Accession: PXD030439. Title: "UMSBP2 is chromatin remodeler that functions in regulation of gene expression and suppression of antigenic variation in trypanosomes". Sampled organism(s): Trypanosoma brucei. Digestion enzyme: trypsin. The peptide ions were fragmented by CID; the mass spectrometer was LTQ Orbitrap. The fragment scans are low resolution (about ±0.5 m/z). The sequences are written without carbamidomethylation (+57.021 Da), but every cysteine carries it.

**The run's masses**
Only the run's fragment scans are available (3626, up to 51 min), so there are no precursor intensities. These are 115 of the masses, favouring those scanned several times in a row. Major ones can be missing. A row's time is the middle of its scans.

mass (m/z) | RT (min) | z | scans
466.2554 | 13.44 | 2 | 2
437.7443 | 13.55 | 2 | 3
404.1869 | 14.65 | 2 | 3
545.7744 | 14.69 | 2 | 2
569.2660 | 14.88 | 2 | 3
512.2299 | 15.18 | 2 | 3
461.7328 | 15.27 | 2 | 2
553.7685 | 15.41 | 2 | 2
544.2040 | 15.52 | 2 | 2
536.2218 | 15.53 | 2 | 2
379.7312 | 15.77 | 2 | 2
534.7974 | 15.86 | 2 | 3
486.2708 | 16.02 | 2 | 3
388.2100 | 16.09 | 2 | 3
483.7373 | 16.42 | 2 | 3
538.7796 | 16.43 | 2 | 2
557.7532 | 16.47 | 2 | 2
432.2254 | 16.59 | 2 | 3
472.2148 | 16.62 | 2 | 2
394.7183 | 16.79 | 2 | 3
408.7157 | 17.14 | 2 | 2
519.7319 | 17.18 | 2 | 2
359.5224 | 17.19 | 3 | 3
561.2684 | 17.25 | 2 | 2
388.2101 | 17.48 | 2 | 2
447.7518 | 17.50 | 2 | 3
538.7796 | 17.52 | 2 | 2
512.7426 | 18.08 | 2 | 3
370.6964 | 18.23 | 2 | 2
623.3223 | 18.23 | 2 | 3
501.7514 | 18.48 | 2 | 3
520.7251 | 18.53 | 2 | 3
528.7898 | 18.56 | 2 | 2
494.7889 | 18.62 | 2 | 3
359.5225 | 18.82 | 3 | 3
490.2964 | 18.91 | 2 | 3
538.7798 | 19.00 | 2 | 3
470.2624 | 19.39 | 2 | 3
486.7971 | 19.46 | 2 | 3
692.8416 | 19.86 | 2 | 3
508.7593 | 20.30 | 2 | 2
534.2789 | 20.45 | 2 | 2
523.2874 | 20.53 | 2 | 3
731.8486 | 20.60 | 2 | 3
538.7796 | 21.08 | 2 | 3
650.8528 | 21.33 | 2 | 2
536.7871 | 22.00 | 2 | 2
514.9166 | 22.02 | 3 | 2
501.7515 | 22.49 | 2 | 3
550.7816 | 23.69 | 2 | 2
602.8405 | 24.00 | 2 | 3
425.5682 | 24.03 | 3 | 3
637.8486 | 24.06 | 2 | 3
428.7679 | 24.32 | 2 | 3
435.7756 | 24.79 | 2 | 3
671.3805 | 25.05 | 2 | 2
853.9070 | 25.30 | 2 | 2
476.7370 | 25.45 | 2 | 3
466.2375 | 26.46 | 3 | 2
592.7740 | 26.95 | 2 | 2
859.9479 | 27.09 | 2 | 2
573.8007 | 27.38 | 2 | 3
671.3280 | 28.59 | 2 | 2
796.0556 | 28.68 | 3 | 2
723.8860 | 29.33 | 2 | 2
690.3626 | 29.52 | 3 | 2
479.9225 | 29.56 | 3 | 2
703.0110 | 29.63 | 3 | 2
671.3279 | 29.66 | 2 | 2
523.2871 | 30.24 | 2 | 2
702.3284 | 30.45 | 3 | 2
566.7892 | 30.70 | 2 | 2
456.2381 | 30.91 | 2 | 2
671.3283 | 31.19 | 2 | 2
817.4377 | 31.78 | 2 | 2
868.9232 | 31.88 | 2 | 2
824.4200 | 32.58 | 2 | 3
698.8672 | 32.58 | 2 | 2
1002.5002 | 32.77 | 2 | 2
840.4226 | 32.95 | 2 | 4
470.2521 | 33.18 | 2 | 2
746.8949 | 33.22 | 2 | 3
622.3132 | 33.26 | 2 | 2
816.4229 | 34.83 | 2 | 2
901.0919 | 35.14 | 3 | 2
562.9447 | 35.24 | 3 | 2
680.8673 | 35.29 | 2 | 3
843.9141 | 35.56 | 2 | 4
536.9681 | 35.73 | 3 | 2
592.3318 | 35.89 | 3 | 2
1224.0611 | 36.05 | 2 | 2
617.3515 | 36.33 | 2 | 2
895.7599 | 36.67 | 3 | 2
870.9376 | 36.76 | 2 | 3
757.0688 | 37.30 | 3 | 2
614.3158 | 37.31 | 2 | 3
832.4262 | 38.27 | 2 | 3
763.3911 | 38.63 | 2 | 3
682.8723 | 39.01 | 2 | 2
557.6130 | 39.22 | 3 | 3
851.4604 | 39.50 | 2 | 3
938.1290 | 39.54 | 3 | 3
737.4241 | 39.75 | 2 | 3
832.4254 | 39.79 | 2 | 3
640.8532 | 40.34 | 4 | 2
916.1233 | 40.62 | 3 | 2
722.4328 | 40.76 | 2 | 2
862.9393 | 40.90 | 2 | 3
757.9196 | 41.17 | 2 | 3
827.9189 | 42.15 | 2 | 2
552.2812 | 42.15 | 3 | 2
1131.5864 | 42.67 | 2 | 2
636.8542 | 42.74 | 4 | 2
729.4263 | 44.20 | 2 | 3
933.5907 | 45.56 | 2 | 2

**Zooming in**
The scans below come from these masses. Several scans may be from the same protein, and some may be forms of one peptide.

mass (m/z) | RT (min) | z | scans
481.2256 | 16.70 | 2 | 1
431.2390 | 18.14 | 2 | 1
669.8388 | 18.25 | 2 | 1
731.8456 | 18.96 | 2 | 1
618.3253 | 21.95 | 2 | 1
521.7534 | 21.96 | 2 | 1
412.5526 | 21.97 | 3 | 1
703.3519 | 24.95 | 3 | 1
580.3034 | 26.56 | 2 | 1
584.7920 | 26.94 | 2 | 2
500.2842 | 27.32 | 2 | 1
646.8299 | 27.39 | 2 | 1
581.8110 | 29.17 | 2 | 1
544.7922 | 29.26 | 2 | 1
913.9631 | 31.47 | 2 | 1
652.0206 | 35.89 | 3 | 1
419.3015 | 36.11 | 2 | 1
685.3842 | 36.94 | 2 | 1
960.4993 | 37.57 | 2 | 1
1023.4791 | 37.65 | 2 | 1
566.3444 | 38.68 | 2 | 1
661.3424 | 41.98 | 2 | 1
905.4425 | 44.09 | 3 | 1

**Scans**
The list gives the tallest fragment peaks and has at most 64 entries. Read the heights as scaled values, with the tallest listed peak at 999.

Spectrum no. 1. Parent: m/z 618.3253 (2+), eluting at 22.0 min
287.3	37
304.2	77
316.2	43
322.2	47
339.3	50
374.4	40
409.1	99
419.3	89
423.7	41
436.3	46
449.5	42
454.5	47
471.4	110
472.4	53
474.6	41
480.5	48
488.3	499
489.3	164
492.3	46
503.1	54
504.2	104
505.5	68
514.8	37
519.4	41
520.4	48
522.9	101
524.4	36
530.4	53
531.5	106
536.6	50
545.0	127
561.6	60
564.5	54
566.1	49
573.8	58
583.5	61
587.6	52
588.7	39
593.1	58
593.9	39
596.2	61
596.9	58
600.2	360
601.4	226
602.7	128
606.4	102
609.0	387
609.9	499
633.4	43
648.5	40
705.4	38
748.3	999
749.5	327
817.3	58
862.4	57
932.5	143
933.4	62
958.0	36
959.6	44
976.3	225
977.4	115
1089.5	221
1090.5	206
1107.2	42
Best hit: FRDTIDNNLK
Estimated confidence: 99%
Other possibilities: none close
Protein: Mitochondrial processing peptidase alpha subunit, putative (Tb11.02.1480, Q386B6)
Peak identities:
287.3	37	n/a
304.2	77	b2
316.2	43	n/a
322.2	47	n/a
339.3	50	n/a
374.4	40	y3
409.1	99	y7(2+)
419.3	89	b3
423.7	41	n/a
436.3	46	n/a
449.5	42	n/a
454.5	47	n/a
471.4	110	n/a
472.4	53	n/a
474.6	41	n/a
480.5	48	n/a
488.3	499	y4
489.3	164	y4+i
492.3	46	a4
503.1	54	n/a
504.2	104	n/a
505.5	68	n/a
514.8	37	n/a
519.4	41	n/a
520.4	48	b4
522.9	101	n/a
524.4	36	n/a
530.4	53	n/a
531.5	106	n/a
536.6	50	n/a
545.0	127	y9(2+)
561.6	60	n/a
564.5	54	n/a
566.1	49	n/a
573.8	58	n/a
583.5	61	n/a
587.6	52	n/a
588.7	39	n/a
593.1	58	n/a
593.9	39	n/a
596.2	61	n/a
596.9	58	n/a
600.2	360	n/a
601.4	226	n/a
602.7	128	n/a
606.4	102	n/a
609.0	387	p-H2O(2+)
609.9	499	n/a
633.4	43	b5
648.5	40	n/a
705.4	38	n/a
748.3	999	b6
749.5	327	b6+i
817.3	58	n/a
862.4	57	b7
932.5	143	y8
933.4	62	y8+i
958.0	36	n/a
959.6	44	n/a
976.3	225	n/a
977.4	115	n/a
1089.5	221	b9
1090.5	206	n/a
1107.2	42	n/a

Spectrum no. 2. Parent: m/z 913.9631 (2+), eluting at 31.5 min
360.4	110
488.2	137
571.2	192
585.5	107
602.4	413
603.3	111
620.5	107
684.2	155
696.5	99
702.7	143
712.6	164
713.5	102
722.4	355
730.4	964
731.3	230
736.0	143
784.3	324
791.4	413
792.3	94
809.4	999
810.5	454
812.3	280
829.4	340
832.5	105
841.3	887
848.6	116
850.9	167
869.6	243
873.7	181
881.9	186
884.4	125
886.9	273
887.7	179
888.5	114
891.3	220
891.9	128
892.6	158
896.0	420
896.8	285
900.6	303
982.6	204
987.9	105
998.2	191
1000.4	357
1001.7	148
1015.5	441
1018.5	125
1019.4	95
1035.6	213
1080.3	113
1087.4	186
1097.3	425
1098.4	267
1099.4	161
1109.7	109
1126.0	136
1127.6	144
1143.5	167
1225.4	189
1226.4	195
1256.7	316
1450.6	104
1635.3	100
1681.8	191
Best hit: FLYM(+15.99)IQDAVQNQNVK
Estimated confidence: 99%
Other possibilities: none close
Protein: Non-canonical E2 ubiquitin-conjugating enzyme C-terminal domain-containing protein (Tb09.211.2100, Q38DU7)
Peak identities:
360.4	110	y3
488.2	137	y4
571.2	192	b4
585.5	107	n/a
602.4	413	y5
603.3	111	y5+i
620.5	107	n/a
684.2	155	b5
696.5	99	n/a
702.7	143	n/a
712.6	164	n/a
713.5	102	n/a
722.4	355	n/a
730.4	964	y6
731.3	230	y6+i
736.0	143	n/a
784.3	324	y13(2+) or a6
791.4	413	n/a
792.3	94	n/a
809.4	999	n/a
810.5	454	n/a
812.3	280	b6
829.4	340	y7
832.5	105	n/a
841.3	887	n/a
848.6	116	n/a
850.9	167	n/a
869.6	243	n/a
873.7	181	n/a
881.9	186	n/a
884.4	125	n/a
886.9	273	n/a
887.7	179	n/a
888.5	114	n/a
891.3	220	n/a
891.9	128	n/a
892.6	158	n/a
896.0	420	n/a
896.8	285	n/a
900.6	303	y8
982.6	204	n/a
987.9	105	n/a
998.2	191	n/a
1000.4	357	n/a
1001.7	148	n/a
1015.5	441	y9
1018.5	125	n/a
1019.4	95	n/a
1035.6	213	n/a
1080.3	113	n/a
1087.4	186	n/a
1097.3	425	b9
1098.4	267	b9+i
1099.4	161	n/a
1109.7	109	n/a
1126.0	136	n/a
1127.6	144	n/a
1143.5	167	y10
1225.4	189	b10
1226.4	195	n/a
1256.7	316	y11
1450.6	104	b12-NH3
1635.3	100	n/a
1681.8	191	n/a

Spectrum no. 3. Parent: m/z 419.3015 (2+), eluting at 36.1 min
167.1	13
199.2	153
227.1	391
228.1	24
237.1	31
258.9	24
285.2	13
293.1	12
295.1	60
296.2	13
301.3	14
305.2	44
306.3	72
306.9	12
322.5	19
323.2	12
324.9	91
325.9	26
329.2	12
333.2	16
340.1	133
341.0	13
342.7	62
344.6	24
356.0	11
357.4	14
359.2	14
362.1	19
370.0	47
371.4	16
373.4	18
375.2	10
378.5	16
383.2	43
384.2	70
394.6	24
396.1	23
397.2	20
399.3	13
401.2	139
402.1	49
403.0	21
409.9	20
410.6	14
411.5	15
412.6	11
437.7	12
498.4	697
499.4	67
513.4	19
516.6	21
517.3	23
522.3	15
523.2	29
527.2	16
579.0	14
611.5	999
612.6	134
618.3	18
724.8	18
Best hit: IIIPILR
Estimated confidence: 60%
Other possibilities: none close
Protein: Non-canonical E2 ubiquitin-conjugating enzyme C-terminal domain-containing protein (Tb09.211.2100, Q38DU7), if the peptide is right
Peak identities:
167.1	13	n/a
199.2	153	a2
227.1	391	b2
228.1	24	n/a
237.1	31	n/a
258.9	24	n/a
285.2	13	n/a
293.1	12	n/a
295.1	60	n/a
296.2	13	n/a
301.3	14	n/a
305.2	44	n/a
306.3	72	y5(2+)
306.9	12	n/a
322.5	19	n/a
323.2	12	n/a
324.9	91	n/a
325.9	26	n/a
329.2	12	n/a
333.2	16	n/a
340.1	133	b3
341.0	13	n/a
342.7	62	n/a
344.6	24	n/a
356.0	11	n/a
357.4	14	n/a
359.2	14	n/a
362.1	19	n/a
370.0	47	n/a
371.4	16	n/a
373.4	18	n/a
375.2	10	n/a
378.5	16	n/a
383.2	43	y3-H2O
384.2	70	y3-NH3
394.6	24	n/a
396.1	23	n/a
397.2	20	n/a
399.3	13	n/a
401.2	139	y3
402.1	49	y3+i
403.0	21	n/a
409.9	20	n/a
410.6	14	n/a
411.5	15	n/a
412.6	11	n/a
437.7	12	n/a
498.4	697	y4
499.4	67	y4+i
513.4	19	n/a
516.6	21	n/a
517.3	23	n/a
522.3	15	n/a
523.2	29	n/a
527.2	16	n/a
579.0	14	n/a
611.5	999	y5
612.6	134	y5+i
618.3	18	n/a
724.8	18	n/a

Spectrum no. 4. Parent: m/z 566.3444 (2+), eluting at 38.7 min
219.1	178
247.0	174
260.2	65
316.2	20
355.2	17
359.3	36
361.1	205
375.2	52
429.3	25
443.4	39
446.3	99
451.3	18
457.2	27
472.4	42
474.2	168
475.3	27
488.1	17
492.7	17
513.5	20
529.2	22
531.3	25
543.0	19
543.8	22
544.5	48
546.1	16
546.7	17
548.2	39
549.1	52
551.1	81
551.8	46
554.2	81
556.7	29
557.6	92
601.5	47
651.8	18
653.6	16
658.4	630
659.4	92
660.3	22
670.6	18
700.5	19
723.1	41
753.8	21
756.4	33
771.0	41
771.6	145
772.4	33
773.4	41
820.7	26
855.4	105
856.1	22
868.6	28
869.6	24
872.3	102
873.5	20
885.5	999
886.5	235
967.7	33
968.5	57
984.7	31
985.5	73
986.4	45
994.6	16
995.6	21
Best hit: FVNLGELVLK
Estimated confidence: 99%
Other possibilities: none close
Protein: MEX67-like NTF2-like domain-containing protein (Tb11.22.0007, Q386S5)
Peak identities:
219.1	178	a2
247.0	174	b2
260.2	65	y2
316.2	20	n/a
355.2	17	n/a
359.3	36	y3
361.1	205	b3
375.2	52	n/a
429.3	25	n/a
443.4	39	y8(2+)
446.3	99	a4
451.3	18	n/a
457.2	27	b4-NH3
472.4	42	y4
474.2	168	b4
475.3	27	b4+i
488.1	17	n/a
492.7	17	n/a
513.5	20	n/a
529.2	22	n/a
531.3	25	b5
543.0	19	n/a
543.8	22	n/a
544.5	48	n/a
546.1	16	n/a
546.7	17	n/a
548.2	39	n/a
549.1	52	n/a
551.1	81	n/a
551.8	46	n/a
554.2	81	n/a
556.7	29	n/a
557.6	92	p-H2O(2+)
601.5	47	y5
651.8	18	n/a
653.6	16	n/a
658.4	630	y6
659.4	92	y6+i
660.3	22	n/a
670.6	18	n/a
700.5	19	n/a
723.1	41	n/a
753.8	21	n/a
756.4	33	b7-NH3
771.0	41	n/a
771.6	145	y7
772.4	33	y7+i
773.4	41	b7
820.7	26	n/a
855.4	105	b8-NH3
856.1	22	n/a
868.6	28	y8-NH3
869.6	24	n/a
872.3	102	b8
873.5	20	b8+i
885.5	999	y8
886.5	235	y8+i
967.7	33	n/a
968.5	57	b9-NH3
984.7	31	n/a
985.5	73	b9
986.4	45	b9+i
994.6	16	n/a
995.6	21	n/a

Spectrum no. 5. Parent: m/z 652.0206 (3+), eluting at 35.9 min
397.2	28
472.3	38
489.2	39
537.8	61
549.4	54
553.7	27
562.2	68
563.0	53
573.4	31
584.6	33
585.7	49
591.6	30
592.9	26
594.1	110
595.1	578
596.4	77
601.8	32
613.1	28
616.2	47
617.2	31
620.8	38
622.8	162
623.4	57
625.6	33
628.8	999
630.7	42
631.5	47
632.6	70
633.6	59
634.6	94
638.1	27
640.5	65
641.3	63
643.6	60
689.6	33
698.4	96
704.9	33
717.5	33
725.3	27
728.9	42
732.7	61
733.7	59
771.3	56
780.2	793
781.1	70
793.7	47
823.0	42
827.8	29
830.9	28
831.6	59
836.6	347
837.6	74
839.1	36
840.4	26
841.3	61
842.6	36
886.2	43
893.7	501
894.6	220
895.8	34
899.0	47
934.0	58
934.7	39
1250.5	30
Best hit: APNLYNAIHEVVQETKK
Estimated confidence: 99%
Other possibilities: none close
Protein: Non-canonical E2 ubiquitin-conjugating enzyme C-terminal domain-containing protein (Tb09.211.2100, Q38DU7)
Peak identities:
397.2	28	n/a
472.3	38	n/a
489.2	39	n/a
537.8	61	n/a
549.4	54	n/a
553.7	27	n/a
562.2	68	n/a
563.0	53	n/a
573.4	31	n/a
584.6	33	n/a
585.7	49	n/a
591.6	30	n/a
592.9	26	n/a
594.1	110	n/a
595.1	578	n/a
596.4	77	n/a
601.8	32	n/a
613.1	28	n/a
616.2	47	n/a
617.2	31	n/a
620.8	38	n/a
622.8	162	y16-H2O(3+)
623.4	57	n/a
625.6	33	n/a
628.8	999	y16(3+)
630.7	42	n/a
631.5	47	n/a
632.6	70	n/a
633.6	59	n/a
634.6	94	n/a
638.1	27	n/a
640.5	65	n/a
641.3	63	n/a
643.6	60	n/a
689.6	33	n/a
698.4	96	y12(2+)
704.9	33	n/a
717.5	33	n/a
725.3	27	n/a
728.9	42	n/a
732.7	61	y6
733.7	59	n/a
771.3	56	n/a
780.2	793	y13(2+)
781.1	70	n/a
793.7	47	n/a
823.0	42	n/a
827.8	29	n/a
830.9	28	n/a
831.6	59	n/a
836.6	347	y14(2+)
837.6	74	n/a
839.1	36	n/a
840.4	26	n/a
841.3	61	n/a
842.6	36	n/a
886.2	43	n/a
893.7	501	y15(2+)
894.6	220	n/a
895.8	34	n/a
899.0	47	n/a
934.0	58	n/a
934.7	39	n/a
1250.5	30	n/a

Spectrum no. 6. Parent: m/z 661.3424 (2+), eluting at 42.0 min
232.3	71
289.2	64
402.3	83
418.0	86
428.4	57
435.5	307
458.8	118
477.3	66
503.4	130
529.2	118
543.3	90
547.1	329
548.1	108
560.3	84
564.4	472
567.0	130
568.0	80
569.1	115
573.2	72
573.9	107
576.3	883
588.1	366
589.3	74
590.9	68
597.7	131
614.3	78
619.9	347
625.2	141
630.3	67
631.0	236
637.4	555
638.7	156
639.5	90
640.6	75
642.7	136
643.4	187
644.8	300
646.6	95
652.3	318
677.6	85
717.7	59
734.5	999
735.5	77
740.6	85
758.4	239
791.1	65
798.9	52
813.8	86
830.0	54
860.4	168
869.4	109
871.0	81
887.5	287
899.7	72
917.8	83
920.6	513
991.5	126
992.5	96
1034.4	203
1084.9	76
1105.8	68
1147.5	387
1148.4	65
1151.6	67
Best hit: GICAWGLEFLR
Estimated confidence: 99%
Other possibilities: none close
Protein: Amidinotransferase (Tb04.2L9.440, Q581V1)
Peak identities:
232.3	71	n/a
289.2	64	n/a
402.3	83	b4
418.0	86	n/a
428.4	57	n/a
435.5	307	n/a
458.8	118	n/a
477.3	66	n/a
503.4	130	n/a
529.2	118	n/a
543.3	90	n/a
547.1	329	n/a
548.1	108	n/a
560.3	84	a5
564.4	472	y4
567.0	130	n/a
568.0	80	n/a
569.1	115	n/a
573.2	72	n/a
573.9	107	n/a
576.3	883	y9(2+)
588.1	366	n/a
589.3	74	n/a
590.9	68	n/a
597.7	131	n/a
614.3	78	n/a
619.9	347	n/a
625.2	141	n/a
630.3	67	n/a
631.0	236	n/a
637.4	555	n/a
638.7	156	n/a
639.5	90	n/a
640.6	75	n/a
642.7	136	n/a
643.4	187	n/a
644.8	300	n/a
646.6	95	n/a
652.3	318	p-H2O(2+)
677.6	85	y5
717.7	59	n/a
734.5	999	y6
735.5	77	y6+i
740.6	85	n/a
758.4	239	b7
791.1	65	n/a
798.9	52	n/a
813.8	86	n/a
830.0	54	n/a
860.4	168	n/a
869.4	109	b8-H2O
871.0	81	n/a
887.5	287	b8
899.7	72	n/a
917.8	83	n/a
920.6	513	y7
991.5	126	y8
992.5	96	y8+i
1034.4	203	b9
1084.9	76	n/a
1105.8	68	n/a
1147.5	387	b10
1148.4	65	b10+i
1151.6	67	y9

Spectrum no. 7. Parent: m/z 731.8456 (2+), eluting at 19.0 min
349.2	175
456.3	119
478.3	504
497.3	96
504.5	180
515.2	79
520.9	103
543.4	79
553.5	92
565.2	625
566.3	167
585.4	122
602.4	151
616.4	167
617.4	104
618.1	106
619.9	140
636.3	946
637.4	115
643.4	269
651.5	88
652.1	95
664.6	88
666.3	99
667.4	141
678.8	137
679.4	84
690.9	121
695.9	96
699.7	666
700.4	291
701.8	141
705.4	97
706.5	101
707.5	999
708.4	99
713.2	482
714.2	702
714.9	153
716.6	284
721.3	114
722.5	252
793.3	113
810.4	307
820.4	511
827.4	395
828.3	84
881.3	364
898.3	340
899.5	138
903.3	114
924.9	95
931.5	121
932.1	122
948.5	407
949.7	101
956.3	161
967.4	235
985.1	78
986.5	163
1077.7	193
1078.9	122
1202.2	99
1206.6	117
Best hit: AANEEQLAASESSR
Estimated confidence: 99%
Other possibilities: none close
Protein: C2 domain-containing protein (Tb04.29M18.770, Q583I5)
Peak identities:
349.2	175	y3
456.3	119	n/a
478.3	504	y4
497.3	96	b5-H2O
504.5	180	n/a
515.2	79	b5
520.9	103	n/a
543.4	79	n/a
553.5	92	n/a
565.2	625	y5
566.3	167	y5+i
585.4	122	n/a
602.4	151	n/a
616.4	167	n/a
617.4	104	n/a
618.1	106	n/a
619.9	140	n/a
636.3	946	y6
637.4	115	y6+i
643.4	269	b6
651.5	88	n/a
652.1	95	n/a
664.6	88	n/a
666.3	99	n/a
667.4	141	n/a
678.8	137	n/a
679.4	84	n/a
690.9	121	n/a
695.9	96	n/a
699.7	666	n/a
700.4	291	n/a
701.8	141	n/a
705.4	97	n/a
706.5	101	n/a
707.5	999	y7
708.4	99	y7+i
713.2	482	n/a
714.2	702	n/a
714.9	153	n/a
716.6	284	n/a
721.3	114	n/a
722.5	252	n/a
793.3	113	n/a
810.4	307	b8-NH3
820.4	511	y8
827.4	395	b8
828.3	84	b8+i
881.3	364	n/a
898.3	340	b9
899.5	138	b9+i
903.3	114	n/a
924.9	95	n/a
931.5	121	y9-NH3
932.1	122	n/a
948.5	407	y9
949.7	101	y9+i
956.3	161	n/a
967.4	235	n/a
985.1	78	n/a
986.5	163	n/a
1077.7	193	y10
1078.9	122	n/a
1202.2	99	n/a
1206.6	117	y11

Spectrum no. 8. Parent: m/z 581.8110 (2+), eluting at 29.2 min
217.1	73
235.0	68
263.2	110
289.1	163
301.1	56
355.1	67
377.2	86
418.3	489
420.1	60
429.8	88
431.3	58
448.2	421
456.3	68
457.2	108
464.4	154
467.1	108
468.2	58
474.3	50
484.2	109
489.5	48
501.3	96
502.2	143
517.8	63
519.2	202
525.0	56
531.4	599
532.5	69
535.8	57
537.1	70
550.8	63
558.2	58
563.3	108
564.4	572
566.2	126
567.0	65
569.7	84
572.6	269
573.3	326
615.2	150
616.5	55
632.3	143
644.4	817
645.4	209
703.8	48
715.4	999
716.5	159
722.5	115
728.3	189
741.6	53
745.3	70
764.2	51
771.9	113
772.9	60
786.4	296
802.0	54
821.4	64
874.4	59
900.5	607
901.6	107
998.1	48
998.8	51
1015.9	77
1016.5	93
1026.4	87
Best hit: FDNAALLEAAK
Estimated confidence: 99%
Other possibilities: none close
Protein: Mitochondrial processing peptidase alpha subunit, putative (Tb11.02.1480, Q386B6)
Peak identities:
217.1	73	n/a
235.0	68	a2
263.2	110	b2
289.1	163	y3
301.1	56	n/a
355.1	67	n/a
377.2	86	b3
418.3	489	y4
420.1	60	a4
429.8	88	n/a
431.3	58	n/a
448.2	421	b4
456.3	68	n/a
457.2	108	n/a
464.4	154	n/a
467.1	108	n/a
468.2	58	n/a
474.3	50	n/a
484.2	109	n/a
489.5	48	n/a
501.3	96	b5-H2O
502.2	143	b5-NH3
517.8	63	n/a
519.2	202	b5
525.0	56	n/a
531.4	599	y5
532.5	69	y5+i
535.8	57	n/a
537.1	70	n/a
550.8	63	n/a
558.2	58	n/a
563.3	108	n/a
564.4	572	n/a
566.2	126	n/a
567.0	65	n/a
569.7	84	n/a
572.6	269	n/a
573.3	326	p-H2O(2+)
615.2	150	b6-NH3
616.5	55	n/a
632.3	143	b6
644.4	817	y6
645.4	209	y6+i
703.8	48	n/a
715.4	999	y7
716.5	159	y7+i
722.5	115	n/a
728.3	189	b7-NH3
741.6	53	n/a
745.3	70	b7
764.2	51	n/a
771.9	113	n/a
772.9	60	n/a
786.4	296	y8
802.0	54	n/a
821.4	64	n/a
874.4	59	b8
900.5	607	y9
901.6	107	y9+i
998.1	48	n/a
998.8	51	n/a
1015.9	77	n/a
1016.5	93	b10
1026.4	87	n/a

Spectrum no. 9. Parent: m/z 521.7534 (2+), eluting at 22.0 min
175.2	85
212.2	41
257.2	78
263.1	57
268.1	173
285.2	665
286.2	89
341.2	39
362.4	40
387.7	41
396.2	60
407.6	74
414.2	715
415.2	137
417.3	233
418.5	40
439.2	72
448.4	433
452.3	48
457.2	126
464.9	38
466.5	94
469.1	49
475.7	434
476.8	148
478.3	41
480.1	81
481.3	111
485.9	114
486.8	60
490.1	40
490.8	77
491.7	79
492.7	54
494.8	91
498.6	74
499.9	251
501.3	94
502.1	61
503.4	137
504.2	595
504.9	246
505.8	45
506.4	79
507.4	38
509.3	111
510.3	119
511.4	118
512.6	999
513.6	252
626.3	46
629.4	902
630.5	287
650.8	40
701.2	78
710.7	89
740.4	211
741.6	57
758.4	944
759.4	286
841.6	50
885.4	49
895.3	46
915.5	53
Best hit: FHEPDLER
Estimated confidence: 99%
Other possibilities: none close
Protein: Mitochondrial processing peptidase alpha subunit, putative (Tb11.02.1480, Q386B6)
Peak identities:
175.2	85	y1
212.2	41	n/a
257.2	78	a2
263.1	57	n/a
268.1	173	b2-NH3
285.2	665	b2
286.2	89	n/a
341.2	39	n/a
362.4	40	n/a
387.7	41	n/a
396.2	60	b3-H2O
407.6	74	n/a
414.2	715	b3
415.2	137	b3+i
417.3	233	y3
418.5	40	n/a
439.2	72	n/a
448.4	433	y7(2+)
452.3	48	n/a
457.2	126	n/a
464.9	38	n/a
466.5	94	n/a
469.1	49	n/a
475.7	434	n/a
476.8	148	n/a
478.3	41	n/a
480.1	81	n/a
481.3	111	n/a
485.9	114	n/a
486.8	60	n/a
490.1	40	n/a
490.8	77	n/a
491.7	79	n/a
492.7	54	n/a
494.8	91	n/a
498.6	74	n/a
499.9	251	n/a
501.3	94	n/a
502.1	61	n/a
503.4	137	n/a
504.2	595	n/a
504.9	246	n/a
505.8	45	n/a
506.4	79	n/a
507.4	38	n/a
509.3	111	n/a
510.3	119	n/a
511.4	118	n/a
512.6	999	p-H2O(2+)
513.6	252	n/a
626.3	46	b5
629.4	902	y5
630.5	287	y5+i
650.8	40	n/a
701.2	78	n/a
710.7	89	n/a
740.4	211	y6-H2O
741.6	57	y6-H2O+i
758.4	944	y6
759.4	286	y6+i
841.6	50	n/a
885.4	49	n/a
895.3	46	n/a
915.5	53	n/a

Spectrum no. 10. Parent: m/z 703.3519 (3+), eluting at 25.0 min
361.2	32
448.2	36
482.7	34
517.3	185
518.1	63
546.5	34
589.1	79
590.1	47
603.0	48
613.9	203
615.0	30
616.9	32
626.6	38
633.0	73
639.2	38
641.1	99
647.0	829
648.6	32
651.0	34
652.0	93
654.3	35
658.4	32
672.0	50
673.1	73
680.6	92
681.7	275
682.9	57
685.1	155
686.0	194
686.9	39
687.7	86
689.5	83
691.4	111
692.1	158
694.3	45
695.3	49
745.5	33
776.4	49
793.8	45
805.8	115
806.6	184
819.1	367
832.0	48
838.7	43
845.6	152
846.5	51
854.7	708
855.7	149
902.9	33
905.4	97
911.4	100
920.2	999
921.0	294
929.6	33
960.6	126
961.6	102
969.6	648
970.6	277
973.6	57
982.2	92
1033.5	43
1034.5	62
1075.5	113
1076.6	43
Best hit: GIVMASHYTDKVDNESTLK
Estimated confidence: 99%
Other possibilities: none close
Protein: Non-canonical E2 ubiquitin-conjugating enzyme C-terminal domain-containing protein (Tb09.211.2100, Q38DU7)
Peak identities:
361.2	32	y3
448.2	36	y4
482.7	34	n/a
517.3	185	y9(2+)
518.1	63	n/a
546.5	34	n/a
589.1	79	n/a
590.1	47	n/a
603.0	48	n/a
613.9	203	y16(3+)
615.0	30	n/a
616.9	32	n/a
626.6	38	n/a
633.0	73	n/a
639.2	38	n/a
641.1	99	n/a
647.0	829	y17(3+)
648.6	32	n/a
651.0	34	n/a
652.0	93	b12(2+)
654.3	35	n/a
658.4	32	n/a
672.0	50	n/a
673.1	73	n/a
680.6	92	n/a
681.7	275	n/a
682.9	57	n/a
685.1	155	n/a
686.0	194	n/a
686.9	39	n/a
687.7	86	n/a
689.5	83	n/a
691.4	111	y6
692.1	158	n/a
694.3	45	n/a
695.3	49	n/a
745.5	33	n/a
776.4	49	n/a
793.8	45	n/a
805.8	115	n/a
806.6	184	y7
819.1	367	y14(2+)
832.0	48	n/a
838.7	43	n/a
845.6	152	y15-H2O(2+)
846.5	51	n/a
854.7	708	y15(2+)
855.7	149	n/a
902.9	33	n/a
905.4	97	y8
911.4	100	n/a
920.2	999	y16(2+)
921.0	294	n/a
929.6	33	n/a
960.6	126	b9
961.6	102	n/a
969.6	648	y17(2+)
970.6	277	n/a
973.6	57	n/a
982.2	92	n/a
1033.5	43	y9
1034.5	62	n/a
1075.5	113	b10
1076.6	43	b10+i

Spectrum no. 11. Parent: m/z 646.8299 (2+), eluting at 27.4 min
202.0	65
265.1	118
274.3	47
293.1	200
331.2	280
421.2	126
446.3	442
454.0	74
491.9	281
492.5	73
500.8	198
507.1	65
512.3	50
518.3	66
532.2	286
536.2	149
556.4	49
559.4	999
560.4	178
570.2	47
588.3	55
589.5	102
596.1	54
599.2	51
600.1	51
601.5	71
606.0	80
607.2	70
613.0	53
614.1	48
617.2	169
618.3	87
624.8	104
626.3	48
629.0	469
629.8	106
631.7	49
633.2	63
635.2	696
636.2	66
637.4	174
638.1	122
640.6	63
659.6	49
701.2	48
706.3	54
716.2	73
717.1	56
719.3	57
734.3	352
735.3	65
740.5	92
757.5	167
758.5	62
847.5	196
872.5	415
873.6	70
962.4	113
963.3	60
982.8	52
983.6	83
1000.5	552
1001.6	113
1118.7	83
Best hit: YEQDVVLDGVR
Estimated confidence: 99%
Other possibilities: none close
Protein: Mitochondrial processing peptidase alpha subunit, putative (Tb11.02.1480, Q386B6)
Peak identities:
202.0	65	n/a
265.1	118	a2
274.3	47	y2
293.1	200	b2
331.2	280	y3
421.2	126	b3
446.3	442	y4
454.0	74	n/a
491.9	281	y9-H2O(2+)
492.5	73	n/a
500.8	198	y9(2+)
507.1	65	n/a
512.3	50	n/a
518.3	66	b4-H2O
532.2	286	n/a
536.2	149	b4
556.4	49	n/a
559.4	999	y5
560.4	178	y5+i
570.2	47	n/a
588.3	55	n/a
589.5	102	n/a
596.1	54	n/a
599.2	51	n/a
600.1	51	n/a
601.5	71	n/a
606.0	80	n/a
607.2	70	n/a
613.0	53	n/a
614.1	48	n/a
617.2	169	b5-H2O
618.3	87	b5-H2O+i
624.8	104	n/a
626.3	48	n/a
629.0	469	n/a
629.8	106	n/a
631.7	49	n/a
633.2	63	n/a
635.2	696	b5
636.2	66	b5+i
637.4	174	n/a
638.1	122	p-H2O(2+)
640.6	63	n/a
659.6	49	n/a
701.2	48	n/a
706.3	54	a6
716.2	73	n/a
717.1	56	n/a
719.3	57	n/a
734.3	352	b6
735.3	65	b6+i
740.5	92	y7-NH3
757.5	167	y7
758.5	62	y7+i
847.5	196	b7
872.5	415	y8
873.6	70	y8+i
962.4	113	b8
963.3	60	b8+i
982.8	52	n/a
983.6	83	y9-NH3
1000.5	552	y9
1001.6	113	y9+i
1118.7	83	b10

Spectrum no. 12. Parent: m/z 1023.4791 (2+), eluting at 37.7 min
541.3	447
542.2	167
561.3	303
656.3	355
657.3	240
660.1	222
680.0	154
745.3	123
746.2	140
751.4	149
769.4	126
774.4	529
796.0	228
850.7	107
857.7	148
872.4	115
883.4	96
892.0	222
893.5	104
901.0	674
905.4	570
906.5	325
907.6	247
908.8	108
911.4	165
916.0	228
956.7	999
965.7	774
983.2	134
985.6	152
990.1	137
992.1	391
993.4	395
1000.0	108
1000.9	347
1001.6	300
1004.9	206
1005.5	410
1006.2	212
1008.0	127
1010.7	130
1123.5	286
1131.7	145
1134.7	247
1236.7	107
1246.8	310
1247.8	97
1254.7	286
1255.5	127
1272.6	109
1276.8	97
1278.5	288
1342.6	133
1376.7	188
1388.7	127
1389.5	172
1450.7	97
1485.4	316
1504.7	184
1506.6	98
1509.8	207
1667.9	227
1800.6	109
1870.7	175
Best hit: not identified

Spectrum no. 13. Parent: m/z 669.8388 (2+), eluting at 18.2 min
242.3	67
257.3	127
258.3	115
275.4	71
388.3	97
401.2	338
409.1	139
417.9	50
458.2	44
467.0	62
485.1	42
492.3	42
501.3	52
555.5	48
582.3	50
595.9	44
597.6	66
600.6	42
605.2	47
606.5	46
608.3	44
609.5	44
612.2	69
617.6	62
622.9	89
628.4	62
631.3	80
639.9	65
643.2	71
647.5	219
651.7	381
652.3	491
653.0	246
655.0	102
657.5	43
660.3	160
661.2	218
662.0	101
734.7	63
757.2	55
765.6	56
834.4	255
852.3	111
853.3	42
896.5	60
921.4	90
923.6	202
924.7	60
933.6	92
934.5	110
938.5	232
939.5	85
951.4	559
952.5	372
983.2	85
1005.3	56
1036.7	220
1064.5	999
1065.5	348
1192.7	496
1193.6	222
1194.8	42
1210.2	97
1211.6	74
Best hit: REDYNSSVIQK
Estimated confidence: 99%
Other possibilities: none close
Protein: MEX67-like NTF2-like domain-containing protein (Tb11.22.0007, Q386S5)
Peak identities:
242.3	67	n/a
257.3	127	n/a
258.3	115	n/a
275.4	71	n/a
388.3	97	y3
401.2	338	b3
409.1	139	n/a
417.9	50	n/a
458.2	44	n/a
467.0	62	n/a
485.1	42	n/a
492.3	42	n/a
501.3	52	n/a
555.5	48	n/a
582.3	50	n/a
595.9	44	n/a
597.6	66	n/a
600.6	42	n/a
605.2	47	n/a
606.5	46	n/a
608.3	44	n/a
609.5	44	n/a
612.2	69	n/a
617.6	62	n/a
622.9	89	n/a
628.4	62	n/a
631.3	80	n/a
639.9	65	n/a
643.2	71	n/a
647.5	219	n/a
651.7	381	n/a
652.3	491	n/a
653.0	246	n/a
655.0	102	n/a
657.5	43	n/a
660.3	160	b5-H2O
661.2	218	n/a
662.0	101	n/a
734.7	63	n/a
757.2	55	n/a
765.6	56	n/a
834.4	255	b7-H2O
852.3	111	b7
853.3	42	b7+i
896.5	60	n/a
921.4	90	y8-NH3
923.6	202	n/a
924.7	60	n/a
933.6	92	n/a
934.5	110	b8-NH3
938.5	232	y8
939.5	85	y8+i
951.4	559	b8
952.5	372	b8+i
983.2	85	n/a
1005.3	56	n/a
1036.7	220	n/a
1064.5	999	b9
1065.5	348	b9+i
1192.7	496	b10
1193.6	222	b10+i
1194.8	42	n/a
1210.2	97	n/a
1211.6	74	n/a

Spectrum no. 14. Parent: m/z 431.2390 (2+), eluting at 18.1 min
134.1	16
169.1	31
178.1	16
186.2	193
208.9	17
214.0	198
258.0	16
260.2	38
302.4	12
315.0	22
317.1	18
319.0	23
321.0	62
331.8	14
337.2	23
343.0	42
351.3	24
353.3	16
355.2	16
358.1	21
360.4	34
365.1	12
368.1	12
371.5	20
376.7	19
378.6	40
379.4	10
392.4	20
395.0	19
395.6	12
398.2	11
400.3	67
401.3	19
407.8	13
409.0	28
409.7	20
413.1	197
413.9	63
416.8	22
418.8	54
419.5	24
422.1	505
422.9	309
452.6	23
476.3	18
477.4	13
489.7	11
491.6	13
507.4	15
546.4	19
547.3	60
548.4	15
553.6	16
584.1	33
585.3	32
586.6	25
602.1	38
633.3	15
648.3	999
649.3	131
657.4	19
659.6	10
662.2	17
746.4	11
Best hit: NVTASELK
Estimated confidence: 40%
Other possibilities: none close
Protein: Mitochondrial processing peptidase alpha subunit, putative (Tb11.02.1480, Q386B6), if the peptide is right
Peak identities:
134.1	16	n/a
169.1	31	n/a
178.1	16	n/a
186.2	193	a2
208.9	17	n/a
214.0	198	b2
258.0	16	n/a
260.2	38	y2
302.4	12	n/a
315.0	22	b3
317.1	18	n/a
319.0	23	n/a
321.0	62	n/a
331.8	14	n/a
337.2	23	n/a
343.0	42	n/a
351.3	24	n/a
353.3	16	n/a
355.2	16	n/a
358.1	21	n/a
360.4	34	n/a
365.1	12	n/a
368.1	12	n/a
371.5	20	n/a
376.7	19	n/a
378.6	40	n/a
379.4	10	n/a
392.4	20	n/a
395.0	19	n/a
395.6	12	n/a
398.2	11	n/a
400.3	67	n/a
401.3	19	n/a
407.8	13	n/a
409.0	28	n/a
409.7	20	n/a
413.1	197	n/a
413.9	63	n/a
416.8	22	n/a
418.8	54	n/a
419.5	24	n/a
422.1	505	p-H2O(2+)
422.9	309	n/a
452.6	23	n/a
476.3	18	n/a
477.4	13	n/a
489.7	11	n/a
491.6	13	n/a
507.4	15	n/a
546.4	19	n/a
547.3	60	y5
548.4	15	y5+i
553.6	16	n/a
584.1	33	n/a
585.3	32	n/a
586.6	25	n/a
602.1	38	n/a
633.3	15	n/a
648.3	999	y6
649.3	131	y6+i
657.4	19	n/a
659.6	10	n/a
662.2	17	n/a
746.4	11	n/a

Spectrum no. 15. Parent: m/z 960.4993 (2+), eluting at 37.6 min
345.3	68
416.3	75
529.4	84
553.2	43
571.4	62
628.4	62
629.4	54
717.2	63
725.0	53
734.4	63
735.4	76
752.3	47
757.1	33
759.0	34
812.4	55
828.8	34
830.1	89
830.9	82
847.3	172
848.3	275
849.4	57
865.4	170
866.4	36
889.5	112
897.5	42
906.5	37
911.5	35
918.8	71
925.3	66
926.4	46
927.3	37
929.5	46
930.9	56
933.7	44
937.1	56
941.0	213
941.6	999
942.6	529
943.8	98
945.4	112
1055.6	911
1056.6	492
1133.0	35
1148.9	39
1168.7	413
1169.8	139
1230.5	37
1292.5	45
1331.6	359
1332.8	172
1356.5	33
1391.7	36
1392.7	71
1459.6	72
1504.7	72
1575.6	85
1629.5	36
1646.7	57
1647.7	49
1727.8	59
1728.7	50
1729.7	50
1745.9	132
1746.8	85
Best hit: ASNSTQYLNPSEVLAAVR
Estimated confidence: 99%
Other possibilities: none close
Protein: Mitochondrial processing peptidase alpha subunit, putative (Tb11.02.1480, Q386B6)
Peak identities:
345.3	68	y3
416.3	75	y4
529.4	84	y5
553.2	43	n/a
571.4	62	n/a
628.4	62	y6
629.4	54	n/a
717.2	63	n/a
725.0	53	n/a
734.4	63	b7-H2O
735.4	76	b7-NH3
752.3	47	b7
757.1	33	n/a
759.0	34	n/a
812.4	55	n/a
828.8	34	n/a
830.1	89	n/a
830.9	82	n/a
847.3	172	b8-H2O
848.3	275	b8-NH3
849.4	57	b8-NH3+i
865.4	170	b8
866.4	36	b8+i
889.5	112	n/a
897.5	42	n/a
906.5	37	n/a
911.5	35	n/a
918.8	71	n/a
925.3	66	n/a
926.4	46	n/a
927.3	37	n/a
929.5	46	n/a
930.9	56	n/a
933.7	44	n/a
937.1	56	n/a
941.0	213	n/a
941.6	999	y9
942.6	529	y9+i
943.8	98	n/a
945.4	112	n/a
1055.6	911	y10
1056.6	492	y10+i
1133.0	35	n/a
1148.9	39	n/a
1168.7	413	y11
1169.8	139	y11+i
1230.5	37	n/a
1292.5	45	b12
1331.6	359	y12
1332.8	172	y12+i
1356.5	33	n/a
1391.7	36	b13
1392.7	71	n/a
1459.6	72	y13
1504.7	72	b14
1575.6	85	b15
1629.5	36	n/a
1646.7	57	b16
1647.7	49	b16+i
1727.8	59	b17-H2O
1728.7	50	b17-H2O+i
1729.7	50	n/a
1745.9	132	b17
1746.8	85	b17+i

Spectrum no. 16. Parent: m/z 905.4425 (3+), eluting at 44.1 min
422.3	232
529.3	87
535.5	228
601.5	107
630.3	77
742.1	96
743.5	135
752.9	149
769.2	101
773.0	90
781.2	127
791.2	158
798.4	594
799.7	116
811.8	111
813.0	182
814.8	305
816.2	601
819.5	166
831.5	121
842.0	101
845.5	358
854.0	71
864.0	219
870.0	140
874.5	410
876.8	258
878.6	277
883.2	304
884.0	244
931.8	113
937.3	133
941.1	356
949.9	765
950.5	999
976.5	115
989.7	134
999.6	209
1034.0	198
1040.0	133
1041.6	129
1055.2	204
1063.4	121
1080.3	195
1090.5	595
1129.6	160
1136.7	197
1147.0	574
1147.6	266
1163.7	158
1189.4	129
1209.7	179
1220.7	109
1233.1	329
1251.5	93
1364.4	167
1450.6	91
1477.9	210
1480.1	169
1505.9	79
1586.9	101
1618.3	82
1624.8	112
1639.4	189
Best hit: GTGGSDNQVPQSTM(+15.99)M(+15.99)TTLLDLLFQK
Estimated confidence: 90%
Other possibilities: none close
Protein: MEX67-like NTF2-like domain-containing protein (Tb11.22.0007, Q386S5)
Peak identities:
422.3	232	y3
529.3	87	n/a
535.5	228	y4
601.5	107	n/a
630.3	77	y5-H2O
742.1	96	n/a
743.5	135	y12(2+)
752.9	149	n/a
769.2	101	n/a
773.0	90	n/a
781.2	127	n/a
791.2	158	n/a
798.4	594	b9-H2O
799.7	116	n/a
811.8	111	n/a
813.0	182	b16(2+)
814.8	305	n/a
816.2	601	b9
819.5	166	n/a
831.5	121	n/a
842.0	101	n/a
845.5	358	n/a
854.0	71	n/a
864.0	219	n/a
870.0	140	n/a
874.5	410	n/a
876.8	258	y7
878.6	277	n/a
883.2	304	n/a
884.0	244	n/a
931.8	113	n/a
937.3	133	n/a
941.1	356	y16-H2O(2+)
949.9	765	y16(2+)
950.5	999	n/a
976.5	115	b19(2+)
989.7	134	y8
999.6	209	y17(2+)
1034.0	198	b20(2+)
1040.0	133	n/a
1041.6	129	b11
1055.2	204	n/a
1063.4	121	y18(2+)
1080.3	195	n/a
1090.5	595	b21(2+) or y9
1129.6	160	n/a
1136.7	197	n/a
1147.0	574	b22(2+)
1147.6	266	n/a
1163.7	158	n/a
1189.4	129	n/a
1209.7	179	n/a
1220.7	109	b23(2+)
1233.1	329	n/a
1251.5	93	n/a
1364.4	167	n/a
1450.6	91	n/a
1477.9	210	n/a
1480.1	169	n/a
1505.9	79	b15-H2O
1586.9	101	y13
1618.3	82	n/a
1624.8	112	b16
1639.4	189	n/a

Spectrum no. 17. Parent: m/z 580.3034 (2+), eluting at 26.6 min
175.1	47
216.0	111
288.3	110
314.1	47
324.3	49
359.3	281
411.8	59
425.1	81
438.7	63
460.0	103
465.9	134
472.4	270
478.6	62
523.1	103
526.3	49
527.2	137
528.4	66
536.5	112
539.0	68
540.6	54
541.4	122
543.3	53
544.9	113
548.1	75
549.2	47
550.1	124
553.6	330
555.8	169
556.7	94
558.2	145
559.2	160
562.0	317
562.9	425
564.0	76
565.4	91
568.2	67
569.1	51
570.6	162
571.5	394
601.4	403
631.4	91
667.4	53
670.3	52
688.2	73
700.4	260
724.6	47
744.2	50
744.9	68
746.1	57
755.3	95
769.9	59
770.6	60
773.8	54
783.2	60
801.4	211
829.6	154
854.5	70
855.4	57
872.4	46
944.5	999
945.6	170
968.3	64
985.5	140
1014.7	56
Best hit: SQDEVEIAIR
Estimated confidence: 99%
Other possibilities: none close
Protein: Non-canonical E2 ubiquitin-conjugating enzyme C-terminal domain-containing protein (Tb09.211.2100, Q38DU7)
Peak identities:
175.1	47	y1
216.0	111	b2
288.3	110	y2
314.1	47	b3-NH3
324.3	49	n/a
359.3	281	y3
411.8	59	n/a
425.1	81	n/a
438.7	63	n/a
460.0	103	n/a
465.9	134	n/a
472.4	270	y4
478.6	62	n/a
523.1	103	n/a
526.3	49	n/a
527.2	137	n/a
528.4	66	n/a
536.5	112	n/a
539.0	68	n/a
540.6	54	n/a
541.4	122	n/a
543.3	53	n/a
544.9	113	n/a
548.1	75	n/a
549.2	47	n/a
550.1	124	n/a
553.6	330	n/a
555.8	169	n/a
556.7	94	n/a
558.2	145	n/a
559.2	160	b5
562.0	317	n/a
562.9	425	n/a
564.0	76	n/a
565.4	91	n/a
568.2	67	n/a
569.1	51	n/a
570.6	162	n/a
571.5	394	p-H2O(2+)
601.4	403	y5
631.4	91	n/a
667.4	53	n/a
670.3	52	b6-H2O
688.2	73	n/a
700.4	260	y6
724.6	47	n/a
744.2	50	n/a
744.9	68	n/a
746.1	57	n/a
755.3	95	n/a
769.9	59	n/a
770.6	60	n/a
773.8	54	n/a
783.2	60	n/a
801.4	211	b7
829.6	154	y7
854.5	70	b8-H2O
855.4	57	n/a
872.4	46	b8
944.5	999	y8
945.6	170	y8+i
968.3	64	n/a
985.5	140	b9
1014.7	56	n/a

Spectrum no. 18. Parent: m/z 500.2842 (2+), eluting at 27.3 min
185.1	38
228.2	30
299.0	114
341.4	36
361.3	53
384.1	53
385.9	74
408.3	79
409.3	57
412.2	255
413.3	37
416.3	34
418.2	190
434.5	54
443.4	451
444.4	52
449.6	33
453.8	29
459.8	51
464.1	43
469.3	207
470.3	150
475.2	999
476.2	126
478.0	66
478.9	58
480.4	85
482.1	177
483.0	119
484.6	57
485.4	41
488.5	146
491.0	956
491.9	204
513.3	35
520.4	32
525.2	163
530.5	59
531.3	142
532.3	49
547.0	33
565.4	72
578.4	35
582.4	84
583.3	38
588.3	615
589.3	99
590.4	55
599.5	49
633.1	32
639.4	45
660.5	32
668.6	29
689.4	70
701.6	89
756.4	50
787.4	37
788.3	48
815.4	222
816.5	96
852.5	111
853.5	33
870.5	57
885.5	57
Best hit: AINILGGGER
Estimated confidence: 99%
Other possibilities: none close
Protein: MEX67-like NTF2-like domain-containing protein (Tb11.22.0007, Q386S5)
Peak identities:
185.1	38	b2
228.2	30	n/a
299.0	114	n/a
341.4	36	n/a
361.3	53	y3
384.1	53	n/a
385.9	74	n/a
408.3	79	n/a
409.3	57	n/a
412.2	255	b4
413.3	37	b4+i
416.3	34	n/a
418.2	190	y4
434.5	54	n/a
443.4	451	n/a
444.4	52	n/a
449.6	33	n/a
453.8	29	n/a
459.8	51	n/a
464.1	43	n/a
469.3	207	n/a
470.3	150	n/a
475.2	999	y5
476.2	126	y5+i
478.0	66	n/a
478.9	58	n/a
480.4	85	n/a
482.1	177	n/a
483.0	119	n/a
484.6	57	n/a
485.4	41	n/a
488.5	146	n/a
491.0	956	p-H2O(2+)
491.9	204	n/a
513.3	35	n/a
520.4	32	n/a
525.2	163	n/a
530.5	59	n/a
531.3	142	n/a
532.3	49	n/a
547.0	33	n/a
565.4	72	b6-NH3
578.4	35	n/a
582.4	84	b6
583.3	38	b6+i
588.3	615	y6
589.3	99	y6+i
590.4	55	n/a
599.5	49	n/a
633.1	32	n/a
639.4	45	b7
660.5	32	n/a
668.6	29	n/a
689.4	70	n/a
701.6	89	y7
756.4	50	n/a
787.4	37	n/a
788.3	48	n/a
815.4	222	y8
816.5	96	y8+i
852.5	111	n/a
853.5	33	n/a
870.5	57	n/a
885.5	57	n/a

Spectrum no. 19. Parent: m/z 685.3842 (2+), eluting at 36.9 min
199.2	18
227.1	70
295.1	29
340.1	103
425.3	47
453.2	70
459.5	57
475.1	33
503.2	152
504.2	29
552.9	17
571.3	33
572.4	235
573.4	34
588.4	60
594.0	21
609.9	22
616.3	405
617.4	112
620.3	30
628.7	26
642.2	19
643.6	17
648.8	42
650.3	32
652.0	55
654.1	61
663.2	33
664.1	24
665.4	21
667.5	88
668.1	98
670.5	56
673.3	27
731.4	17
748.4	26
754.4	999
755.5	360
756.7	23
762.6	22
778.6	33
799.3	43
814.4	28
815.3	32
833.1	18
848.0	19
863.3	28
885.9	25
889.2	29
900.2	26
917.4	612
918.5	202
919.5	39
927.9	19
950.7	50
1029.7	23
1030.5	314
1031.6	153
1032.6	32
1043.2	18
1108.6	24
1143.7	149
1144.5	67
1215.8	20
Best hit: LLILYPM(+15.99)TFSR
Estimated confidence: 99%
Other possibilities: none close
Protein: Amidinotransferase (Tb04.2L9.440, Q581V1)
Peak identities:
199.2	18	a2
227.1	70	b2
295.1	29	n/a
340.1	103	b3
425.3	47	a4
453.2	70	b4
459.5	57	n/a
475.1	33	n/a
503.2	152	n/a
504.2	29	n/a
552.9	17	n/a
571.3	33	n/a
572.4	235	y9(2+)
573.4	34	n/a
588.4	60	a5
594.0	21	n/a
609.9	22	n/a
616.3	405	b5
617.4	112	b5+i
620.3	30	n/a
628.7	26	n/a
642.2	19	n/a
643.6	17	n/a
648.8	42	n/a
650.3	32	n/a
652.0	55	n/a
654.1	61	n/a
663.2	33	n/a
664.1	24	n/a
665.4	21	n/a
667.5	88	n/a
668.1	98	n/a
670.5	56	n/a
673.3	27	n/a
731.4	17	n/a
748.4	26	n/a
754.4	999	y6
755.5	360	y6+i
756.7	23	n/a
762.6	22	n/a
778.6	33	n/a
799.3	43	n/a
814.4	28	n/a
815.3	32	n/a
833.1	18	n/a
848.0	19	n/a
863.3	28	n/a
885.9	25	n/a
889.2	29	n/a
900.2	26	n/a
917.4	612	y7
918.5	202	y7+i
919.5	39	n/a
927.9	19	n/a
950.7	50	n/a
1029.7	23	n/a
1030.5	314	y8
1031.6	153	y8+i
1032.6	32	n/a
1043.2	18	n/a
1108.6	24	b9
1143.7	149	y9
1144.5	67	y9+i
1215.8	20	n/a

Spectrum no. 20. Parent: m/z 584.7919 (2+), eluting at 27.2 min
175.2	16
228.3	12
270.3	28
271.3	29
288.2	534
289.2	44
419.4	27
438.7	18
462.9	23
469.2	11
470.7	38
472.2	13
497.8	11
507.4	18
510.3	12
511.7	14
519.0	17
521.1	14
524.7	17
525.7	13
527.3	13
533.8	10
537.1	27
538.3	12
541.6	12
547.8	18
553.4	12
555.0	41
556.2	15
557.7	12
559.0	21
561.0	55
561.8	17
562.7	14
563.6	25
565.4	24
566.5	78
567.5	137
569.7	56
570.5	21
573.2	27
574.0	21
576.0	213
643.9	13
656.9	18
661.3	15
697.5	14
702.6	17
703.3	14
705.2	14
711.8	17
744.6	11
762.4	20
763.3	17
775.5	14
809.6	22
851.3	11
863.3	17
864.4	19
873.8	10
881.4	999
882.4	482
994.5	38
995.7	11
Best hit: unknown

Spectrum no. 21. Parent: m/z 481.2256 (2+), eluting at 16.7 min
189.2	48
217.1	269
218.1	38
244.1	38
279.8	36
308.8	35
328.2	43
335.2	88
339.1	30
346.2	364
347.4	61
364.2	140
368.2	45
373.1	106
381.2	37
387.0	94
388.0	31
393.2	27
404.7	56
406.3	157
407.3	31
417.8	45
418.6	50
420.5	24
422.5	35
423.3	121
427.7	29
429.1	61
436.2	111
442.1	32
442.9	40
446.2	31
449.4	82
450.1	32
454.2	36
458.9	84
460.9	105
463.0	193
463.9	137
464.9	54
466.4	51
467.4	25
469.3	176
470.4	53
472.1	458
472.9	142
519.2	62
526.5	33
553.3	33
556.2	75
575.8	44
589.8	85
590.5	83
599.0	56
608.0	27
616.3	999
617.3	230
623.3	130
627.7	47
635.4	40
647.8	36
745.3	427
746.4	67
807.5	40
Best hit: SEEPIACR
Estimated confidence: 99%
Other possibilities: none close
Protein: MEX67-like NTF2-like domain-containing protein (Tb11.22.0007, Q386S5)
Peak identities:
189.2	48	a2
217.1	269	b2
218.1	38	n/a
244.1	38	n/a
279.8	36	n/a
308.8	35	n/a
328.2	43	b3-H2O
335.2	88	y2
339.1	30	n/a
346.2	364	b3
347.4	61	n/a
364.2	140	y6-H2O(2+)
368.2	45	n/a
373.1	106	y6(2+)
381.2	37	n/a
387.0	94	n/a
388.0	31	n/a
393.2	27	n/a
404.7	56	n/a
406.3	157	y3
407.3	31	y3+i
417.8	45	n/a
418.6	50	n/a
420.5	24	n/a
422.5	35	n/a
423.3	121	n/a
427.7	29	n/a
429.1	61	n/a
436.2	111	n/a
442.1	32	n/a
442.9	40	n/a
446.2	31	n/a
449.4	82	n/a
450.1	32	n/a
454.2	36	n/a
458.9	84	n/a
460.9	105	n/a
463.0	193	n/a
463.9	137	n/a
464.9	54	n/a
466.4	51	n/a
467.4	25	n/a
469.3	176	n/a
470.4	53	n/a
472.1	458	p-H2O(2+)
472.9	142	n/a
519.2	62	y4
526.5	33	n/a
553.3	33	n/a
556.2	75	n/a
575.8	44	n/a
589.8	85	n/a
590.5	83	n/a
599.0	56	n/a
608.0	27	n/a
616.3	999	y5
617.3	230	y5+i
623.3	130	n/a
627.7	47	n/a
635.4	40	n/a
647.8	36	n/a
745.3	427	y6
746.4	67	y6+i
807.5	40	n/a

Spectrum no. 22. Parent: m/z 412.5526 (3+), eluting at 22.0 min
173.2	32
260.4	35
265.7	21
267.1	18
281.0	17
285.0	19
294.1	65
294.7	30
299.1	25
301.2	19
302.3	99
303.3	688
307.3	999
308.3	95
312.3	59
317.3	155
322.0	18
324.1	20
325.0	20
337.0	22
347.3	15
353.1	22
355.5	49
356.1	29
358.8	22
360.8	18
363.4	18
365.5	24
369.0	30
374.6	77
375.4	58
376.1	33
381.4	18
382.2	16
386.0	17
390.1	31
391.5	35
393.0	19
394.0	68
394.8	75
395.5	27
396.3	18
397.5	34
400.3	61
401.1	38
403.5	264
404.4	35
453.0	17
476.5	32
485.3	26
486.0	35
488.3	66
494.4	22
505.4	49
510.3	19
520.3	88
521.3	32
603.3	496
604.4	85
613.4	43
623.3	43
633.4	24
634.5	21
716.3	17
The same neutral mass as scan 1, at another charge and at about the same time. Shared peaks include scan 1's b4, b5 and y4.
Best hit: FRDTIDNNLK
Estimated confidence: 95%
Other possibilities: none close
Protein: Mitochondrial processing peptidase alpha subunit, putative (Tb11.02.1480, Q386B6)
Peak identities:
173.2	32	n/a
260.4	35	n/a
265.7	21	n/a
267.1	18	n/a
281.0	17	n/a
285.0	19	n/a
294.1	65	n/a
294.7	30	n/a
299.1	25	n/a
301.2	19	n/a
302.3	99	y5(2+)
303.3	688	n/a
307.3	999	n/a
308.3	95	n/a
312.3	59	n/a
317.3	155	b5(2+)
322.0	18	n/a
324.1	20	n/a
325.0	20	n/a
337.0	22	n/a
347.3	15	n/a
353.1	22	n/a
355.5	49	n/a
356.1	29	n/a
358.8	22	y6(2+)
360.8	18	n/a
363.4	18	n/a
365.5	24	n/a
369.0	30	n/a
374.6	77	n/a
375.4	58	n/a
376.1	33	n/a
381.4	18	n/a
382.2	16	n/a
386.0	17	n/a
390.1	31	n/a
391.5	35	n/a
393.0	19	n/a
394.0	68	n/a
394.8	75	n/a
395.5	27	n/a
396.3	18	n/a
397.5	34	n/a
400.3	61	n/a
401.1	38	n/a
403.5	264	n/a
404.4	35	n/a
453.0	17	n/a
476.5	32	n/a
485.3	26	n/a
486.0	35	n/a
488.3	66	y4
494.4	22	n/a
505.4	49	n/a
510.3	19	n/a
520.3	88	b4
521.3	32	b4+i
603.3	496	y5
604.4	85	y5+i
613.4	43	n/a
623.3	43	n/a
633.4	24	b5
634.5	21	n/a
716.3	17	n/a

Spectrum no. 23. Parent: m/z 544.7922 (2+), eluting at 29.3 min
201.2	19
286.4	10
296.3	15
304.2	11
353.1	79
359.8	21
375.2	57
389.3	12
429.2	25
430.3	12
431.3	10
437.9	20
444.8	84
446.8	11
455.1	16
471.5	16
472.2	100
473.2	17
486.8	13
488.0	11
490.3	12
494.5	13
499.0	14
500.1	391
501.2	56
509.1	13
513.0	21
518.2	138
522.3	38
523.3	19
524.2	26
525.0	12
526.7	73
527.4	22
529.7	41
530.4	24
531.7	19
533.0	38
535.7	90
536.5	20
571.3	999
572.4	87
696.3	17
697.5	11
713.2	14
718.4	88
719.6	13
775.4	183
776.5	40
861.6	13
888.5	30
Best hit: EALGFPVAER
Estimated confidence: 99%
Other possibilities: none close
Protein: Non-canonical E2 ubiquitin-conjugating enzyme C-terminal domain-containing protein (Tb09.211.2100, Q38DU7)
Peak identities:
201.2	19	n/a
286.4	10	n/a
296.3	15	n/a
304.2	11	n/a
353.1	79	b4-H2O
359.8	21	y6(2+)
375.2	57	y3
389.3	12	n/a
429.2	25	n/a
430.3	12	n/a
431.3	10	n/a
437.9	20	n/a
444.8	84	y8(2+)
446.8	11	n/a
455.1	16	n/a
471.5	16	n/a
472.2	100	n/a
473.2	17	n/a
486.8	13	n/a
488.0	11	n/a
490.3	12	n/a
494.5	13	n/a
499.0	14	n/a
500.1	391	b5-H2O
501.2	56	b5-H2O+i
509.1	13	n/a
513.0	21	n/a
518.2	138	b5
522.3	38	n/a
523.3	19	n/a
524.2	26	n/a
525.0	12	n/a
526.7	73	n/a
527.4	22	n/a
529.7	41	n/a
530.4	24	n/a
531.7	19	n/a
533.0	38	n/a
535.7	90	p-H2O(2+)
536.5	20	n/a
571.3	999	y5
572.4	87	y5+i
696.3	17	n/a
697.5	11	n/a
713.2	14	n/a
718.4	88	y6
719.6	13	n/a
775.4	183	y7
776.5	40	y7+i
861.6	13	n/a
888.5	30	y8

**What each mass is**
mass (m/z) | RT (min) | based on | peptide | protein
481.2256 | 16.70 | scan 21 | SEEPIACR | MEX67-like NTF2-like domain-containing protein (Q386S5)
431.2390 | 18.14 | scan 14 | NVTASELK (only a guess) | Mitochondrial processing peptidase alpha subunit, putative (Q386B6), if the peptide is right
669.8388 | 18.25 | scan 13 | REDYNSSVIQK | MEX67-like NTF2-like domain-containing protein (Q386S5)
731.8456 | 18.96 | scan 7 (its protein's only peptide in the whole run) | AANEEQLAASESSR | Tb04.29M18.770 (rests on one peptide)
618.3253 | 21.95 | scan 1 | FRDTIDNNLK | Mitochondrial processing peptidase alpha subunit, putative (Q386B6)
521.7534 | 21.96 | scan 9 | FHEPDLER | Mitochondrial processing peptidase alpha subunit, putative (Q386B6)
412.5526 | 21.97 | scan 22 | FRDTIDNNLK | Mitochondrial processing peptidase alpha subunit, putative (Q386B6)
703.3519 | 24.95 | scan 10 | GIVMASHYTDKVDNESTLK | Non-canonical E2 ubiquitin-conjugating enzyme C-terminal domain-containing protein (Q38DU7)
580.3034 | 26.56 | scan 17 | SQDEVEIAIR | Non-canonical E2 ubiquitin-conjugating enzyme C-terminal domain-containing protein (Q38DU7)
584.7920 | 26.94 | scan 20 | not assigned | -
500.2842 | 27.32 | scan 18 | AINILGGGER | MEX67-like NTF2-like domain-containing protein (Q386S5)
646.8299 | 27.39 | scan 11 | YEQDVVLDGVR | Mitochondrial processing peptidase alpha subunit, putative (Q386B6)
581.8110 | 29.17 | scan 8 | FDNAALLEAAK | Mitochondrial processing peptidase alpha subunit, putative (Q386B6)
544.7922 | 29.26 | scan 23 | EALGFPVAER | Non-canonical E2 ubiquitin-conjugating enzyme C-terminal domain-containing protein (Q38DU7)
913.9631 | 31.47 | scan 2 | FLYM(+15.99)IQDAVQNQNVK | Non-canonical E2 ubiquitin-conjugating enzyme C-terminal domain-containing protein (Q38DU7)
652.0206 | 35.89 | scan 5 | APNLYNAIHEVVQETKK | Non-canonical E2 ubiquitin-conjugating enzyme C-terminal domain-containing protein (Q38DU7)
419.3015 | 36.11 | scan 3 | IIIPILR (uncertain) | Non-canonical E2 ubiquitin-conjugating enzyme C-terminal domain-containing protein (Q38DU7), if the peptide is right
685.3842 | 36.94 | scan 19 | LLILYPM(+15.99)TFSR | Tb04.2L9.440
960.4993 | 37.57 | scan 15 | ASNSTQYLNPSEVLAAVR | Mitochondrial processing peptidase alpha subunit, putative (Q386B6)
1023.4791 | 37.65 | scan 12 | not assigned | -
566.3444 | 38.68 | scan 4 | FVNLGELVLK | MEX67-like NTF2-like domain-containing protein (Q386S5)
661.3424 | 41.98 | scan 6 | GICAWGLEFLR | Tb04.2L9.440
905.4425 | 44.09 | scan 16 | GTGGSDNQVPQSTM(+15.99)M(+15.99)TTLLDLLFQK | MEX67-like NTF2-like domain-containing protein (Q386S5)

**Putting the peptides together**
- Scans 1, 8, 9, 11, 15 and 22: 5 peptides of Mitochondrial processing peptidase alpha subunit, putative (Tb11.02.1480, Q386B6). These scans cover residues 183-200, 372-382, 421-431 and 463-480 of its 518 residues. Scan 14 may belong here too.
- Scans 2, 5, 10, 17 and 23: 5 peptides of Non-canonical E2 ubiquitin-conjugating enzyme C-terminal domain-containing protein (Tb09.211.2100, Q38DU7). These scans cover residues 49-67, 136-160, 223-232 and 339-355 of its 488 residues. Scan 3 may belong here too.
- Scans 4, 13, 16, 18 and 21: 5 peptides of MEX67-like NTF2-like domain-containing protein (Tb11.22.0007, Q386S5). These scans cover residues 60-84, 189-198, 205-215, 284-291 and 347-356 of its 528 residues.
- Scans 6 and 19: 2 peptides of Amidinotransferase (Tb04.2L9.440, Q581V1). These scans cover residues 105-115 and 235-245 of its 374 residues.